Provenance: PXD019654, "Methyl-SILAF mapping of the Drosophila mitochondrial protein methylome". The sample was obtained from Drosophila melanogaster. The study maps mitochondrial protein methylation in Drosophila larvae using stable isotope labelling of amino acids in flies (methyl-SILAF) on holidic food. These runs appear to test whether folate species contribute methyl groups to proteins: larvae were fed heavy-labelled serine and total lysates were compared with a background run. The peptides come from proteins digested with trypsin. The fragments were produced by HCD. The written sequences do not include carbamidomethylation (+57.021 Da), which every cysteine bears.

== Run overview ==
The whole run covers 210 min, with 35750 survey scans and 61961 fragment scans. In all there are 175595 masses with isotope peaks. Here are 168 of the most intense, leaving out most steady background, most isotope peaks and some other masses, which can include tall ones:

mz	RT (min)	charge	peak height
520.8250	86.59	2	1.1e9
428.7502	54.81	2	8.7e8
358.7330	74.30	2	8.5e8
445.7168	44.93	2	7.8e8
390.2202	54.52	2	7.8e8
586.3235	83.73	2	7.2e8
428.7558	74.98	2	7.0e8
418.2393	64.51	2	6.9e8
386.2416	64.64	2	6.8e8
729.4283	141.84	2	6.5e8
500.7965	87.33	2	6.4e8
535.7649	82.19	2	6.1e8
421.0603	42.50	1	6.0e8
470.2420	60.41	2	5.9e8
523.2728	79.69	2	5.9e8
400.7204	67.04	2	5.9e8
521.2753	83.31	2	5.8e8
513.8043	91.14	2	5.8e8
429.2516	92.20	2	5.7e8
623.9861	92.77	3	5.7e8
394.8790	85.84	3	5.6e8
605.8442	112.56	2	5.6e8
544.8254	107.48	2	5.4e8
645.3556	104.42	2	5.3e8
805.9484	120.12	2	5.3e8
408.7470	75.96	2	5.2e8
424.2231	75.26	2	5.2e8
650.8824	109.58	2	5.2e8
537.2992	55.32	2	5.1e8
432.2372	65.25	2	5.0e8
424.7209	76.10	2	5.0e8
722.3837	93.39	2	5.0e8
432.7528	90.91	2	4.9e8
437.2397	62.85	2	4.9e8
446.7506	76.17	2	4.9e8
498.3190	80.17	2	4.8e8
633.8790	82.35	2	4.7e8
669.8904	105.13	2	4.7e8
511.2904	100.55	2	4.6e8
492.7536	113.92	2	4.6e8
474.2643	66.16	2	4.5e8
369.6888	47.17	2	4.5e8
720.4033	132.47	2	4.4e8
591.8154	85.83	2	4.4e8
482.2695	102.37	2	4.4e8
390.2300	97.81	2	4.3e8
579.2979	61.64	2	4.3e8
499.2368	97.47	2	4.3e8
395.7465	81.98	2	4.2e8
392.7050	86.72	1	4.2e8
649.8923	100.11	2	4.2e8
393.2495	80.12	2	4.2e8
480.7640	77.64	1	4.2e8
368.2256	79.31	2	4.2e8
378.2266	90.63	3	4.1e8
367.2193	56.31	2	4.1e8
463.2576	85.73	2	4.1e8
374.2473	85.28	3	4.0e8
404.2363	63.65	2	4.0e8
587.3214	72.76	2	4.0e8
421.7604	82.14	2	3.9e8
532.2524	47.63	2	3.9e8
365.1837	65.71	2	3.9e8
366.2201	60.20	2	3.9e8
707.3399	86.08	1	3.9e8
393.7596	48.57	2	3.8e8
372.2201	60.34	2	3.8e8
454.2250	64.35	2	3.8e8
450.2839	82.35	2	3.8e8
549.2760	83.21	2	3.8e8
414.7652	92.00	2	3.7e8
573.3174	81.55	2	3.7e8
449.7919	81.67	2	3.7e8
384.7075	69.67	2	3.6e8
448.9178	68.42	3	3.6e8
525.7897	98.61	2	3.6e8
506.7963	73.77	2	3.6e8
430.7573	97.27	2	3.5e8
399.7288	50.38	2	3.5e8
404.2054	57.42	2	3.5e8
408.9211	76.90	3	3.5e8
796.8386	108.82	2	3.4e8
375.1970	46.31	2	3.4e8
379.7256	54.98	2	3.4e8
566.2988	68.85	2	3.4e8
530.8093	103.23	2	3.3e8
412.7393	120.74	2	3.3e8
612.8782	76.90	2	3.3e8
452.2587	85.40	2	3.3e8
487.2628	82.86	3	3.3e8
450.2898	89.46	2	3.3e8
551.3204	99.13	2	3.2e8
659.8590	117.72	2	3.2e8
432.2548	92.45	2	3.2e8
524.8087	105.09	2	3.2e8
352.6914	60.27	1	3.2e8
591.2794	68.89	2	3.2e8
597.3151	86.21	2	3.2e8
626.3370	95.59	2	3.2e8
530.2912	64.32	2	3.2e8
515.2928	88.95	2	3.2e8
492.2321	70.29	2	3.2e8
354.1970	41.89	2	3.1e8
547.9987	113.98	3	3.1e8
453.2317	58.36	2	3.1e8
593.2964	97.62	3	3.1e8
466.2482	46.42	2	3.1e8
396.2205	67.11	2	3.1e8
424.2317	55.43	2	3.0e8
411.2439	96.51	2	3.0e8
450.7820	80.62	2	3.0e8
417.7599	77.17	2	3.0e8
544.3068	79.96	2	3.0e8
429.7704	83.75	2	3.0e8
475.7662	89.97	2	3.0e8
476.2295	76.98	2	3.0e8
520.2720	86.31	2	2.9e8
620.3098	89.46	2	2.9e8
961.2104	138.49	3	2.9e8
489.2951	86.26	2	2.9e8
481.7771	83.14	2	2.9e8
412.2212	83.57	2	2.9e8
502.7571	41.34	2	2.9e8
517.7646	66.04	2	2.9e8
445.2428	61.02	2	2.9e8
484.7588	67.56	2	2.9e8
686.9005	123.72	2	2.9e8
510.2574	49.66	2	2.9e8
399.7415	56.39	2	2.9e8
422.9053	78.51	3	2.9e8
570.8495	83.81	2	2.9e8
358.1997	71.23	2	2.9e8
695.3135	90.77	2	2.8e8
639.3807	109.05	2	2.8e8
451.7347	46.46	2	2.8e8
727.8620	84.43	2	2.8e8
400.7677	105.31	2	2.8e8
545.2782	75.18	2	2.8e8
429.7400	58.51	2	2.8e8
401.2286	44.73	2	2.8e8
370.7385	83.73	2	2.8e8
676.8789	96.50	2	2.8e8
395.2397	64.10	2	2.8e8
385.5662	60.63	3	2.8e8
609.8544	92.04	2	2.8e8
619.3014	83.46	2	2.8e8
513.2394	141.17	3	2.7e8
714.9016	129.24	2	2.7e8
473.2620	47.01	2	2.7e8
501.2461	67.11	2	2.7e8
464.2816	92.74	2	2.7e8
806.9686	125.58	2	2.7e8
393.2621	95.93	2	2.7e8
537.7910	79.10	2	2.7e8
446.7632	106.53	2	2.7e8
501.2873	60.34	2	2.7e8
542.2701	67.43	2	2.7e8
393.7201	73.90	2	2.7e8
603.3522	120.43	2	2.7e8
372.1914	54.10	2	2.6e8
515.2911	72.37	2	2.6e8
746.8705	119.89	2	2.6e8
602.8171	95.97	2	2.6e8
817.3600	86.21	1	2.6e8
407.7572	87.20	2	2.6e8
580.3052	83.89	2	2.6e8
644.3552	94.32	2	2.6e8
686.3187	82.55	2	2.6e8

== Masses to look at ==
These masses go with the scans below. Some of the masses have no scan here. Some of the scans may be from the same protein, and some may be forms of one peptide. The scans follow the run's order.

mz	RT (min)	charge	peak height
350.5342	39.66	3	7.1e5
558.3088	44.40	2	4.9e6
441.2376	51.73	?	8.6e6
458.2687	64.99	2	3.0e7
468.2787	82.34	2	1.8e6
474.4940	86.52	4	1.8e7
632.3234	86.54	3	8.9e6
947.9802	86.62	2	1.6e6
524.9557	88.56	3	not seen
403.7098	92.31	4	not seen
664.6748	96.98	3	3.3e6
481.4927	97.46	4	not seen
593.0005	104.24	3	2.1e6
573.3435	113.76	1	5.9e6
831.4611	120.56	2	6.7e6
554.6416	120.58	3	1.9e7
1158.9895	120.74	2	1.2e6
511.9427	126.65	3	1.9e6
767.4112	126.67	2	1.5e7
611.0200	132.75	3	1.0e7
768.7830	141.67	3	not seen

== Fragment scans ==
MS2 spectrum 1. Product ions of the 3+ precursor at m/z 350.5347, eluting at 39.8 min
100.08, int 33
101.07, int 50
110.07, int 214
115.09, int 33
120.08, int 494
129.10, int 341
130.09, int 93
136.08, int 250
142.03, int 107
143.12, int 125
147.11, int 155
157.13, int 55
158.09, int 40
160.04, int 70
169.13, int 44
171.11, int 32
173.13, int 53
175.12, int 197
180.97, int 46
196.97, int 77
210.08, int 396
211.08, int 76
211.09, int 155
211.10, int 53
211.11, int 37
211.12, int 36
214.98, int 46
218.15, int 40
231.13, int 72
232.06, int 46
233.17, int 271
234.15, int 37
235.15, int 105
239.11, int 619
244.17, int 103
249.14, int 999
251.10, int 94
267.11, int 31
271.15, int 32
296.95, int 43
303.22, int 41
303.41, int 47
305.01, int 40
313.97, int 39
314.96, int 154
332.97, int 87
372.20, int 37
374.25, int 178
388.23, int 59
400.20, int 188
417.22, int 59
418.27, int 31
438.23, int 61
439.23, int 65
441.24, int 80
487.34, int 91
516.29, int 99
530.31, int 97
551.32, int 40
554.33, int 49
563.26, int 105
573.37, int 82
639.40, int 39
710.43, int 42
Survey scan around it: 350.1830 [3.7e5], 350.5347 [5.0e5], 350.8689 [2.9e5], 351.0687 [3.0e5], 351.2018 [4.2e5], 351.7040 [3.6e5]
Best hit: RNEYLAKR
Estimated confidence: very high
Other contenders: n/a
From: NADH dehydrogenase [ubiquinone] 1 subunit C2 (ND-B14.5B, Q9VQM2)
Assignments: 136.08 -> Imm-Y; 158.09 -> y1-NH3; 175.12 -> y1; 271.15 -> b2; 303.22 -> y2; 372.20 -> a3; 374.25 -> y3; 400.20 -> b3; 487.34 -> y4; 563.26 -> b4

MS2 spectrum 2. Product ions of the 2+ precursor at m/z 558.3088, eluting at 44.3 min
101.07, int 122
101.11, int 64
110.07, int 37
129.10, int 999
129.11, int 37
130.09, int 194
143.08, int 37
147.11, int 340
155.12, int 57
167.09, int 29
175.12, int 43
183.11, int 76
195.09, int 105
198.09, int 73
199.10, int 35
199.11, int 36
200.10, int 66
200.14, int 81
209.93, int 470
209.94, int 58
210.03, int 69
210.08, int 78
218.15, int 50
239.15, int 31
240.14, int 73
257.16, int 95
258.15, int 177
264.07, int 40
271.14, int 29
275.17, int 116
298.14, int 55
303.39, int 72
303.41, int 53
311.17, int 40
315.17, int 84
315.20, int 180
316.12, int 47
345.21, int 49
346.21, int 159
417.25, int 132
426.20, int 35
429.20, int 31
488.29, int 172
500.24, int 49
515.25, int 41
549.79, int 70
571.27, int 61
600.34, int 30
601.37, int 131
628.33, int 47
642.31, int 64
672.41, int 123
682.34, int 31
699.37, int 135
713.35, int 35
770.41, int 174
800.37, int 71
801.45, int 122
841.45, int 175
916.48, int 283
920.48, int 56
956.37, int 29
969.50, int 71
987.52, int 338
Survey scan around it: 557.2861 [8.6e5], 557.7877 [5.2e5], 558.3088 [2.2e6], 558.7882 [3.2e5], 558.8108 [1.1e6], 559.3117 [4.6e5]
Best hit: KQEELNNIK
Estimated confidence: moderate
Other contenders: n/a
From: Splicing factor 3B subunit 6 (Sf3b6, Q9VRV7), if the peptide is right
Assignments: 101.07 -> Imm-Q; 101.11 -> a1; 129.10 -> y1-H2O; 130.09 -> y1-NH3; 147.11 -> y1; 239.15 -> b2-H2O; 240.14 -> b2-NH3; 257.16 -> b2; 488.29 -> y4; 500.24 -> internal QEEL; 515.25 -> b4; 549.79 -> prec-NH3 2+; 600.34 -> a5; 601.37 -> y5; 628.33 -> b5; 841.45 -> y7-H2O; 969.50 -> b8; 987.52 -> y8

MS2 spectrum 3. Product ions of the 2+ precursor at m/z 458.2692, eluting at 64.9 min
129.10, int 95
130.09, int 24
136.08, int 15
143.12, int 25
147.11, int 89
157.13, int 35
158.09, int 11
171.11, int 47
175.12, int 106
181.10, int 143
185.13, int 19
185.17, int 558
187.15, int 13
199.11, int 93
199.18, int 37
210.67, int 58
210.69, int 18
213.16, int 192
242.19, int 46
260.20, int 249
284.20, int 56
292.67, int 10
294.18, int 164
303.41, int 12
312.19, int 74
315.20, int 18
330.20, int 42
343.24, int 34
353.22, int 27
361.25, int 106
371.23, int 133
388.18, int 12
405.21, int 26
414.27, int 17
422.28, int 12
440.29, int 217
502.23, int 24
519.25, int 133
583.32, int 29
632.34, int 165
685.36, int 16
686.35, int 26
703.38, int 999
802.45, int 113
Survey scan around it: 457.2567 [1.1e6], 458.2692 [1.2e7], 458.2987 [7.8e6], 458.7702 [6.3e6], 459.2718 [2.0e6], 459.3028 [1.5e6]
Best hit: LVALNTER
Estimated confidence: very high
Other contenders: n/a
From: Small ribosomal subunit protein bS16m (mRpS16, Q9V6Y3)
Assignments: 143.12 -> internal VA-CO; 157.13 -> internal AL-CO; 158.09 -> y1-NH3; 171.11 -> internal VA; 175.12 -> y1; 185.13 -> internal AL; 185.17 -> a2; 213.16 -> b2; 284.20 -> b3; 388.18 -> y3-NH3; 405.21 -> y3; 502.23 -> y4-NH3; 519.25 -> y4; 632.34 -> y5; 685.36 -> y6-H2O; 686.35 -> y6-NH3; 703.38 -> y6; 802.45 -> y7

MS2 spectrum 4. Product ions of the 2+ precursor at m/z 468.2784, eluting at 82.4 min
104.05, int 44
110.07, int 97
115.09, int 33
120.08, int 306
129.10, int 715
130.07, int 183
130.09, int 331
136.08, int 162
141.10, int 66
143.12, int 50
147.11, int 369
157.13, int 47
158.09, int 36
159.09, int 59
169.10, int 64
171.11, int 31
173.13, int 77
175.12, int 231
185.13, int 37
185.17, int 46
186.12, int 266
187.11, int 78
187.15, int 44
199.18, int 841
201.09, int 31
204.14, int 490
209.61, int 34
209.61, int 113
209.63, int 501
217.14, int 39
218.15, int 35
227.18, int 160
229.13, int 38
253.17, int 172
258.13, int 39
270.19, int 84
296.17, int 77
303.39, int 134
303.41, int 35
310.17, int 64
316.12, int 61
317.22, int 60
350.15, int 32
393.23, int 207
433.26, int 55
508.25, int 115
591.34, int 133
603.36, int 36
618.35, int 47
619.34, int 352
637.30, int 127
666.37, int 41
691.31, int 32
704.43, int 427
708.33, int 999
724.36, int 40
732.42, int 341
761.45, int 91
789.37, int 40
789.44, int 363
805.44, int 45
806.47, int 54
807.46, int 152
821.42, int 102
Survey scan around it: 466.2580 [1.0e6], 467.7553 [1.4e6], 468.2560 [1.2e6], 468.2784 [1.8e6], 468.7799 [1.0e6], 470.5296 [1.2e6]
Best hit: IRYWLGK
Estimated confidence: very high
Other contenders: n/a
From: Small ribosomal subunit protein bS16m (mRpS16, Q9V6Y3)
Assignments: 129.10 -> y1-H2O; 130.09 -> y1-NH3; 136.08 -> Imm-Y; 147.11 -> y1; 159.09 -> Imm-W; 186.12 -> y2-H2O; 187.11 -> y2-NH3; 204.14 -> y2; 253.17 -> b2-NH3; 270.19 -> b2; 310.17 -> b4 2+; 317.22 -> y3; 433.26 -> b3; 591.34 -> a4; 619.34 -> b4; 666.37 -> y5; 704.43 -> a5; 732.42 -> b5; 761.45 -> a6; 789.44 -> b6; 805.44 -> y6-NH3

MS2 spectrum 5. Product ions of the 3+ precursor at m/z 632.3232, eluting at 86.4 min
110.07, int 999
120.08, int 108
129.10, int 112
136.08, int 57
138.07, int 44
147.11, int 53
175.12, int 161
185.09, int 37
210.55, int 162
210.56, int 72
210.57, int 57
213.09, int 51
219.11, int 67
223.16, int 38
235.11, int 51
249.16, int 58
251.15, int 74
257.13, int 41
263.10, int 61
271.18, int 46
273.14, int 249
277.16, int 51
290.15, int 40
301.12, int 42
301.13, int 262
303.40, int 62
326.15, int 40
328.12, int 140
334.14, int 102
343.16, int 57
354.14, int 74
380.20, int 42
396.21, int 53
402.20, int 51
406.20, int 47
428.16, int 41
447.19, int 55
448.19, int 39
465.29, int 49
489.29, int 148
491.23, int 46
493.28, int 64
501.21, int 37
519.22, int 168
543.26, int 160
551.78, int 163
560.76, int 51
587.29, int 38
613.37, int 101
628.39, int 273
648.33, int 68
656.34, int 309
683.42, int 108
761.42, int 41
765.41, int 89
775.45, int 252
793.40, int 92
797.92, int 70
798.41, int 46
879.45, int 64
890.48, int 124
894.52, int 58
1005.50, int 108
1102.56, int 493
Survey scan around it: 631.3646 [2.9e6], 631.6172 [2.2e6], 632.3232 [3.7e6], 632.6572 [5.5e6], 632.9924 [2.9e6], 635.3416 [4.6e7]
Best hit: HYIELHPDDFPVKER
Estimated confidence: very high
Other contenders: n/a
From: NADH dehydrogenase [ubiquinone] 1 subunit C2 (ND-B14.5B, Q9VQM2)
Assignments: 110.07 -> Imm-H; 120.08 -> Imm-F; 136.08 -> Imm-Y; 175.12 -> y1; 185.09 -> internal PD-CO; 213.09 -> internal PD; 223.16 -> internal LH-CO; 235.11 -> internal DF-CO; 249.16 -> internal YI-CO; 251.15 -> internal LH; 263.10 -> internal DF; 273.14 -> a2; 277.16 -> internal YI; 301.13 -> b2; 328.12 -> internal PDD; 380.20 -> internal ELH; 396.21 -> b3-H2O; 406.20 -> internal YIE; 493.28 -> internal IELH; 543.26 -> b4; 551.78 -> y9 2+; 560.76 -> b9 2+; 628.39 -> y5; 656.34 -> b5; 765.41 -> a6; 775.45 -> y6; 793.40 -> b6; 797.92 -> y13 2+; 879.45 -> y14 2+; 890.48 -> y7; 1005.50 -> y8; 1102.56 -> y9

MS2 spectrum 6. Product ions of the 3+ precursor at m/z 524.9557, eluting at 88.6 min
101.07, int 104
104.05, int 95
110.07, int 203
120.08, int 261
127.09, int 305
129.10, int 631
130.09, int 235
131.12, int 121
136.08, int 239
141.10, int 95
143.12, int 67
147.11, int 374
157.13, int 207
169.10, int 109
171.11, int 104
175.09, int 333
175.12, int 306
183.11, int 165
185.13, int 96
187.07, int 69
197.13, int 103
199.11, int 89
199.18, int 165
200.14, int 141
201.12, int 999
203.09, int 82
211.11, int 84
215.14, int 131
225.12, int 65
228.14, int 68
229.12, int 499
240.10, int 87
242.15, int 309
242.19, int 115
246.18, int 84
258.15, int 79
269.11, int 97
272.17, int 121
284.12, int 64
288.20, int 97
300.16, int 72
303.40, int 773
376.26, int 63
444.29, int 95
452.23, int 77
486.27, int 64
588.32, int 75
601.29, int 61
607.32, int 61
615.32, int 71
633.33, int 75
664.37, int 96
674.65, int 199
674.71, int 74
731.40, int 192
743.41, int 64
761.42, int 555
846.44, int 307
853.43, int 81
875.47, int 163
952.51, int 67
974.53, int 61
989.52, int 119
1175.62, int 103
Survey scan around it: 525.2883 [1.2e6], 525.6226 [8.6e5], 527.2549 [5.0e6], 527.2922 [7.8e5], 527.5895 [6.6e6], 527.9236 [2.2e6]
Best hit: no confident match

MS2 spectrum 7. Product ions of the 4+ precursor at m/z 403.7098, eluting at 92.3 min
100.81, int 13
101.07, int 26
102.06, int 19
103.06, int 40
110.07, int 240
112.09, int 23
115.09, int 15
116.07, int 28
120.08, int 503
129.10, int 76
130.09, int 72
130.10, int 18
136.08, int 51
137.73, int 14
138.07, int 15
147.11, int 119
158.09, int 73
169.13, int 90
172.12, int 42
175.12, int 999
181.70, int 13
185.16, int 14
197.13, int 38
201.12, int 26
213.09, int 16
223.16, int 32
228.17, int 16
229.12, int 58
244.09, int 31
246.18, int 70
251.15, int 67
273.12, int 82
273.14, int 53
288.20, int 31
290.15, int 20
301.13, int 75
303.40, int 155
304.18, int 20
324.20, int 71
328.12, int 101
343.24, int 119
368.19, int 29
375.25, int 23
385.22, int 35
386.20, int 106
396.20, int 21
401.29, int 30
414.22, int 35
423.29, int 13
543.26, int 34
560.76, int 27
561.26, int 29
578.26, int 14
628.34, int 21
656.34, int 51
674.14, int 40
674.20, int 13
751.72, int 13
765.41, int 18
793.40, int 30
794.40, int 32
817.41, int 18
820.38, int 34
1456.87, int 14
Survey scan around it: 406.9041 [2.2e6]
Best hit: HYIELHPDDFPVK at M+2
Estimated confidence: very high
Other contenders: n/a
From: NADH dehydrogenase [ubiquinone] 1 subunit C2 (ND-B14.5B, Q9VQM2)
Assignments: 102.06 -> Imm-E; 110.07 -> Imm-H; 120.08 -> Imm-F; 129.10 -> y1-H2O; 130.09 -> y1-NH3; 136.08 -> Imm-Y; 147.11 -> y1; 172.12 -> y3 2+; 228.17 -> y2-H2O; 246.18 -> y2; 273.14 -> a2; 301.13 -> b2; 328.12 -> internal PDD; 343.24 -> y3; 396.20 -> b3-H2O; 414.22 -> b3; 543.26 -> b4; 560.76 -> b9 2+; 561.26 -> b9 2+ 13C; 628.34 -> a5; 656.34 -> b5; 765.41 -> a6; 793.40 -> b6; 794.40 -> b6 13C; 817.41 -> y7

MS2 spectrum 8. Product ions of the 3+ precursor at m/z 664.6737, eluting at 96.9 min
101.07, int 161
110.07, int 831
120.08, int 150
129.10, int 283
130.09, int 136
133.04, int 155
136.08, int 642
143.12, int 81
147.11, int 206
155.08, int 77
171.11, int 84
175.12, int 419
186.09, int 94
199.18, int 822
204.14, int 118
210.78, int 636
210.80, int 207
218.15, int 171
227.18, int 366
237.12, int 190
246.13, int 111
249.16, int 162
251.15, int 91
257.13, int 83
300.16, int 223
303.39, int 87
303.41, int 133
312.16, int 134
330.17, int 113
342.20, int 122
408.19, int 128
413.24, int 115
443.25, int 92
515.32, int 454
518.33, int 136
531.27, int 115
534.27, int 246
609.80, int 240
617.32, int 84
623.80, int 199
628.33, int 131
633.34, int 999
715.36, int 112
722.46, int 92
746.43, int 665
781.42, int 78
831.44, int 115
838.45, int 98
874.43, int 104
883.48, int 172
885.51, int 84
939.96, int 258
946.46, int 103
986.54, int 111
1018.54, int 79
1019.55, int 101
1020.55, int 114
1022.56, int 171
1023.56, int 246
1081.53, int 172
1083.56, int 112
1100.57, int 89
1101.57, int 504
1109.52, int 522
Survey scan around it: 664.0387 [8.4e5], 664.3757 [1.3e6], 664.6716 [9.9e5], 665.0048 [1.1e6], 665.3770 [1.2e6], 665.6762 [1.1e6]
Best hit: LGCTNRPFYHIVVMER
Estimated confidence: very high
Other contenders: n/a
From: Small ribosomal subunit protein bS16m (mRpS16, Q9V6Y3)
Assignments: 110.07 -> Imm-H; 120.08 -> Imm-F; 133.04 -> Imm-C(cam); 136.08 -> Imm-Y; 143.12 -> a2; 171.11 -> b2; 175.12 -> y1; 534.27 -> y4; 623.80 -> b10 2+; 633.34 -> y5; 746.43 -> y6; 831.44 -> y13 2+; 883.48 -> y7; 939.96 -> y15 2+; 946.46 -> b8; 1081.53 -> a9; 1109.52 -> b9

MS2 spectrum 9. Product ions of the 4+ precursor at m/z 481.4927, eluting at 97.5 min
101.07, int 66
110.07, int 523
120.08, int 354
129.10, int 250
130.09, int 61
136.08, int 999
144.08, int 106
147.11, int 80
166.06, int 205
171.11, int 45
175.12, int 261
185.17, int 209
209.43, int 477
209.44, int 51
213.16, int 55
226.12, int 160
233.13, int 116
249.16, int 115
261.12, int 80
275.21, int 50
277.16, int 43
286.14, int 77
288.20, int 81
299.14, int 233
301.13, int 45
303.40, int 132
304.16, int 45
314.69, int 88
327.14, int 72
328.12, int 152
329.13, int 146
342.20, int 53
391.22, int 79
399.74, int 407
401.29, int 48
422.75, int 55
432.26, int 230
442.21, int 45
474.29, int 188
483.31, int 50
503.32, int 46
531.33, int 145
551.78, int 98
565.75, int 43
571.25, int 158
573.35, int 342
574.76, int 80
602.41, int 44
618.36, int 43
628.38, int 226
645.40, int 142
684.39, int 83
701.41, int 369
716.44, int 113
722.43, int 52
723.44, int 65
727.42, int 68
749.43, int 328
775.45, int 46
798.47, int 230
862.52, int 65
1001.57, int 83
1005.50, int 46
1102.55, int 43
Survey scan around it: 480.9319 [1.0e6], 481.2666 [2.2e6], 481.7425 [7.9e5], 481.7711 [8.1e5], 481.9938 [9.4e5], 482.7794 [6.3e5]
Against scan 5, the neutral mass is about 27.99 Da heavier. Recurring here: that scan's y1, y5, y6, y8, y9 and y9 2+. Moved by the same mass, divided by the ion's charge: that scan's b2 to 329.13, b4 to 571.25, b9 2+ to 574.76.
Best hit: [Formyl]-HYIELHPDDFPVKER
Estimated confidence: high
Other contenders: n/a
From: NADH dehydrogenase [ubiquinone] 1 subunit C2 (ND-B14.5B, Q9VQM2)
Assignments: 110.07 -> Imm-H; 120.08 -> Imm-F; 136.08 -> Imm-Y; 166.06 -> b1; 175.12 -> y1; 249.16 -> internal YI-CO; 277.16 -> internal YI; 301.13 -> a2; 304.16 -> y2; 314.69 -> y5 2+; 328.12 -> internal PDD; 329.13 -> b2; 432.26 -> y3; 442.21 -> b3; 531.33 -> y4; 551.78 -> y9 2+; 565.75 -> b9-H2O 2+; 571.25 -> b4; 574.76 -> b9 2+; 628.38 -> y5; 775.45 -> y6; 1005.50 -> y8; 1102.55 -> y9

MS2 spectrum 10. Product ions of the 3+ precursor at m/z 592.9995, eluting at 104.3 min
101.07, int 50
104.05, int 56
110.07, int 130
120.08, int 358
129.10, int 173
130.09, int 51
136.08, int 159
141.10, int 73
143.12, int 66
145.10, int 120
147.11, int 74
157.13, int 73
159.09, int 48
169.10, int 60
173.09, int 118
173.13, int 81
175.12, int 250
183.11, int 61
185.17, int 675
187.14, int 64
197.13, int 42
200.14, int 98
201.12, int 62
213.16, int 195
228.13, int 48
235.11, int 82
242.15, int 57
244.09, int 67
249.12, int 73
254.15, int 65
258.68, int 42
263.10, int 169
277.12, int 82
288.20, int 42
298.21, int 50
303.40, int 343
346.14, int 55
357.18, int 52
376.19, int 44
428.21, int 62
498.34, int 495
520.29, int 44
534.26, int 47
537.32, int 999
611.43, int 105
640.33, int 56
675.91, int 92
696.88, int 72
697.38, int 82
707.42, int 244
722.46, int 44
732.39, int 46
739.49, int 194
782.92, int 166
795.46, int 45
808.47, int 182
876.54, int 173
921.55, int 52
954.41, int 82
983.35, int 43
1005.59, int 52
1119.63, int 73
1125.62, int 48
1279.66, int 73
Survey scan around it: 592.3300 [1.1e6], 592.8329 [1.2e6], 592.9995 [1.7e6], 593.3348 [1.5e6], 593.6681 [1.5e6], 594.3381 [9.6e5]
Best hit: LVTALCNEHQIPLIR
Estimated confidence: very high
Other contenders: n/a
From: Small ribosomal subunit protein eS12 (RpS12, P80455)
Assignments: 101.07 -> Imm-Q; 110.07 -> Imm-H; 175.12 -> y1; 185.17 -> a2; 213.16 -> b2; 288.20 -> y2; 498.34 -> y4; 611.43 -> y5; 640.33 -> b11 2+; 696.88 -> y11 2+; 697.38 -> y11 2+ 13C; 722.46 -> y6-NH3; 732.39 -> y12 2+; 739.49 -> y6; 782.92 -> y13 2+; 876.54 -> y7; 1005.59 -> y8; 1119.63 -> y9; 1279.66 -> b11

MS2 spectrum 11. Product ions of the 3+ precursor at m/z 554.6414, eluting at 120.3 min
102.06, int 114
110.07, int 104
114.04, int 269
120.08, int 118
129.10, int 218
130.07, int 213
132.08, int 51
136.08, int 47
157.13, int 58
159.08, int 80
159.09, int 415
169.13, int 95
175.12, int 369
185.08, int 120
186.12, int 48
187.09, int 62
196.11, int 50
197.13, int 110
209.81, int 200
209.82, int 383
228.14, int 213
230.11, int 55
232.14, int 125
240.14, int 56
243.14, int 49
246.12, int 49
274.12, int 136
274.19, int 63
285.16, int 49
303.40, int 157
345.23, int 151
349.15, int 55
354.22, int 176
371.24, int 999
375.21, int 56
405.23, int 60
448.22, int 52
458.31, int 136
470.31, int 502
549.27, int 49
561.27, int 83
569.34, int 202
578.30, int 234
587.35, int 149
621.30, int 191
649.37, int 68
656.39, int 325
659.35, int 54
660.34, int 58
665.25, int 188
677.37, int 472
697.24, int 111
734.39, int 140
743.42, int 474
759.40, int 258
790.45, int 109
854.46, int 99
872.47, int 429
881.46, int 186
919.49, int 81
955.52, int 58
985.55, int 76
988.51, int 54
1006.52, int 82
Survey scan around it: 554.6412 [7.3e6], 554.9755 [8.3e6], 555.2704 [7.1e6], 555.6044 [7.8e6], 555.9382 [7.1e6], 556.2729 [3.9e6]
Best hit: KTYGQVLESWVPVR
Estimated confidence: very high
Other contenders: n/a
From: NADH dehydrogenase [ubiquinone] 1 subunit C2 (ND-B14.5B, Q9VQM2)
Assignments: 102.06 -> Imm-E; 136.08 -> Imm-Y; 159.09 -> Imm-W; 169.13 -> internal VP-CO; 175.12 -> y1; 186.12 -> y3 2+; 197.13 -> internal VP; 228.14 -> internal QV; 243.14 -> internal LE; 246.12 -> internal SW-CO; 274.12 -> internal SW; 274.19 -> y2; 285.16 -> internal GQV; 349.15 -> internal YGQ; 354.22 -> y3-NH3; 371.24 -> y3; 375.21 -> b3-H2O; 448.22 -> internal YGQV; 470.31 -> y4; 561.27 -> b5-NH3; 578.30 -> b5; 649.37 -> a6; 656.39 -> y5; 659.35 -> b6-H2O; 660.34 -> b6-NH3; 677.37 -> b6; 743.42 -> y6; 790.45 -> b7; 854.46 -> y7-H2O; 872.47 -> y7; 919.49 -> b8; 985.55 -> y8; 988.51 -> b9-H2O; 1006.52 -> b9

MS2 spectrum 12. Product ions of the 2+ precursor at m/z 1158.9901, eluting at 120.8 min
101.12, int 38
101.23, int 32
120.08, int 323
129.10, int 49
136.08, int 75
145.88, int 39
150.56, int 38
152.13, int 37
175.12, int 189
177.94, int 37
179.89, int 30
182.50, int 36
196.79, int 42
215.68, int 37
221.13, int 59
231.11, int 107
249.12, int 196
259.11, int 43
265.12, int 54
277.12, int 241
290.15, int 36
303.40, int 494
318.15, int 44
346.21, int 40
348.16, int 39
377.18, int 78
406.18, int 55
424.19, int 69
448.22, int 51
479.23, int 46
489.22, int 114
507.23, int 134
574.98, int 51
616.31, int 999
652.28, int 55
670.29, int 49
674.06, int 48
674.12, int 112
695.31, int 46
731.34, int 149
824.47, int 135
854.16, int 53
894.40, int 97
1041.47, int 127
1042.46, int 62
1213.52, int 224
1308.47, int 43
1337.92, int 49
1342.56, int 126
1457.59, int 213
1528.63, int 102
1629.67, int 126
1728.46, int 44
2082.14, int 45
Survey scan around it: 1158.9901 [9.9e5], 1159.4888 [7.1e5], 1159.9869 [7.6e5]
Best hit: EFFTYTADEGDFYDPAASDR
Estimated confidence: very high
Other contenders: n/a
From: RT03118p (TwdlJ, Q9VBD6)
Assignments: 120.08 -> Imm-F; 136.08 -> Imm-Y; 175.12 -> y1; 249.12 -> a2; 259.11 -> b2-H2O; 265.12 -> internal TY; 277.12 -> b2; 290.15 -> y2; 377.18 -> y3; 406.18 -> b3-H2O; 424.19 -> b3; 448.22 -> y4; 507.23 -> b4-H2O; 616.31 -> y6; 670.29 -> b5-H2O; 731.34 -> y7; 894.40 -> y8; 1041.47 -> y9; 1213.52 -> y11; 1342.56 -> y12; 1457.59 -> y13; 1528.63 -> y14; 1629.67 -> y15

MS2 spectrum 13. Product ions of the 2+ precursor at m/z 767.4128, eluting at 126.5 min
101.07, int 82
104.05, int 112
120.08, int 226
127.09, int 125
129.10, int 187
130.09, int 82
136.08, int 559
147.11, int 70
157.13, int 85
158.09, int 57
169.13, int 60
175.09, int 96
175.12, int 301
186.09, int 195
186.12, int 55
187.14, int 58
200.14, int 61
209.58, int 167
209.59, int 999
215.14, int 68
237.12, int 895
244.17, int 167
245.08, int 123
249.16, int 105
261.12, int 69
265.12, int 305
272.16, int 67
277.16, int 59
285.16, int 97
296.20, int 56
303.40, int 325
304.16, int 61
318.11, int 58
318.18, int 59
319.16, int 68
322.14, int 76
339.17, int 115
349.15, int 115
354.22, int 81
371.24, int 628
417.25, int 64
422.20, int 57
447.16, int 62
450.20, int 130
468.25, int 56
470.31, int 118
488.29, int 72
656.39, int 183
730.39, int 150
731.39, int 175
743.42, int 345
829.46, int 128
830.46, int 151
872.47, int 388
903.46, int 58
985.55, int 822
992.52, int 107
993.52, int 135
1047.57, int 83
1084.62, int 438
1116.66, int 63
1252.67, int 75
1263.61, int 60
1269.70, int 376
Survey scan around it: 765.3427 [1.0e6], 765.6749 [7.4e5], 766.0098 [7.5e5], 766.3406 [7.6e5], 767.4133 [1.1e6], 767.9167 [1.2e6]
Against scan 11, the neutral mass is about 128.09 Da lighter. Recurring here: scan 11's y1, y3, y4, y5, y6, y7 and y8. Shifted by that mass: scan 11's b5 to 450.20 (b4 here).
Best hit: TYGQVLESWVPVR
Estimated confidence: very high
Other contenders: n/a
From: NADH dehydrogenase [ubiquinone] 1 subunit C2 (ND-B14.5B, Q9VQM2)
Assignments: 101.07 -> Imm-Q; 136.08 -> Imm-Y; 158.09 -> y1-NH3; 175.12 -> y1; 186.09 -> internal GQ; 237.12 -> a2; 265.12 -> b2; 285.16 -> internal GQV; 296.20 -> internal VPV; 322.14 -> b3; 349.15 -> internal YGQ; 354.22 -> y3-NH3; 371.24 -> y3; 422.20 -> a4; 450.20 -> b4; 470.31 -> y4; 656.39 -> y5; 743.42 -> y6; 872.47 -> y7; 985.55 -> y8; 1084.62 -> y9; 1252.67 -> y11-NH3; 1269.70 -> y11

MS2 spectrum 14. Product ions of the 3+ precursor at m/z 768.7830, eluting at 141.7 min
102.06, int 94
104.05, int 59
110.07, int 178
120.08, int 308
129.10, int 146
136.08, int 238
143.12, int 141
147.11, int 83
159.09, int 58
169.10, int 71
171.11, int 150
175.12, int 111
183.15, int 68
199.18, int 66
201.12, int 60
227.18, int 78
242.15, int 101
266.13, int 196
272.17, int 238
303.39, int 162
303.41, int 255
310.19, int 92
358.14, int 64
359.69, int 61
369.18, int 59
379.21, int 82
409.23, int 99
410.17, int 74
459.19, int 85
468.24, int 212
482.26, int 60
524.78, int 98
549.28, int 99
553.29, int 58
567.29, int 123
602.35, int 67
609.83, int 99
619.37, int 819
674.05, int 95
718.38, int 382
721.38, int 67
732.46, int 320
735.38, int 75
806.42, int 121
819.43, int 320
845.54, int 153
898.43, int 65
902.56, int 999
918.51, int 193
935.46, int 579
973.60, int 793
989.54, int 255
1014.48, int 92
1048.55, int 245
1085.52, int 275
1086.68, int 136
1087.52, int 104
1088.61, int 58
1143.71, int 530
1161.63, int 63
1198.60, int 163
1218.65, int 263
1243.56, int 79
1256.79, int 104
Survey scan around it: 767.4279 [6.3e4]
Best hit: GAHLSTPAAELLGIAGLLPIHPR
Estimated confidence: very high
Other contenders: n/a
From: Small ribosomal subunit protein bS16m (mRpS16, Q9V6Y3)
Assignments: 102.06 -> Imm-E; 110.07 -> Imm-H; 143.12 -> internal LG-CO; 169.10 -> internal PA; 171.11 -> internal LG; 175.12 -> y1; 199.18 -> internal LL-CO; 201.12 -> internal LS; 227.18 -> internal LL; 242.15 -> internal GIA; 266.13 -> b3; 272.17 -> y2; 310.19 -> y5 2+; 369.18 -> internal PAAE; 379.21 -> b4; 409.23 -> y3; 468.24 -> b10 2+; 482.26 -> internal PAAEL; 524.78 -> b11 2+; 549.28 -> b6-H2O; 567.29 -> b6; 602.35 -> y5-NH3; 609.83 -> b13 2+; 619.37 -> y5; 732.46 -> y6; 735.38 -> b8; 806.42 -> b9; 845.54 -> y7; 902.56 -> y8; 935.46 -> b10; 973.60 -> y9; 1048.55 -> b11; 1086.68 -> y10; 1143.71 -> y11; 1161.63 -> b12; 1218.65 -> b13; 1256.79 -> y12

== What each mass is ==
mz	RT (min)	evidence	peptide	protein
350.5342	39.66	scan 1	RNEYLAKR	ND-B14.5B
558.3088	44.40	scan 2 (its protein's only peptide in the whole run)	KQEELNNIK (uncertain)	Sf3b6, if the peptide is right (rests on one peptide)
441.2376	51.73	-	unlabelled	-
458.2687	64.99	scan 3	LVALNTER	mRpS16
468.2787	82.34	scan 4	IRYWLGK	mRpS16
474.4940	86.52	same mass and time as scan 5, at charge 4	HYIELHPDDFPVKER	ND-B14.5B
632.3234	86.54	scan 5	HYIELHPDDFPVKER	ND-B14.5B
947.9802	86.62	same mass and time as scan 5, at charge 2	HYIELHPDDFPVKER	ND-B14.5B
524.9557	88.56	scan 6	unlabelled	-
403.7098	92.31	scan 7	HYIELHPDDFPVK at M+2	ND-B14.5B
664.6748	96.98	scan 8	LGCTNRPFYHIVVMER	mRpS16
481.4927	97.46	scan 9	[Formyl]-HYIELHPDDFPVKER	ND-B14.5B
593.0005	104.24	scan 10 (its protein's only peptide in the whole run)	LVTALCNEHQIPLIR	RpS12 (rests on one peptide)
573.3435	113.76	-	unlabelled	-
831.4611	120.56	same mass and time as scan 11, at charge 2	KTYGQVLESWVPVR	ND-B14.5B
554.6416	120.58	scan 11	KTYGQVLESWVPVR	ND-B14.5B
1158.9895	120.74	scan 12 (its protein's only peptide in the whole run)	EFFTYTADEGDFYDPAASDR	TwdlJ (rests on one peptide)
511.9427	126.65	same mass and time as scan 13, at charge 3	TYGQVLESWVPVR	ND-B14.5B
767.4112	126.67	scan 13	TYGQVLESWVPVR	ND-B14.5B
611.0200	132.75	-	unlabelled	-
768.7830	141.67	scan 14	GAHLSTPAAELLGIAGLLPIHPR	mRpS16

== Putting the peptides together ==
- Scans 1, 5, 7, 9, 11 and 13: 5 peptides of NADH dehydrogenase [ubiquinone] 1 subunit C2 (ND-B14.5B, Q9VQM2). These scans cover residues 75-82 and 88-116 of its 116 residues.
- Scans 3, 4, 8 and 14: 4 peptides of Small ribosomal subunit protein bS16m (mRpS16, Q9V6Y3). These scans cover residues 25-40 and 66-103 of its 129 residues.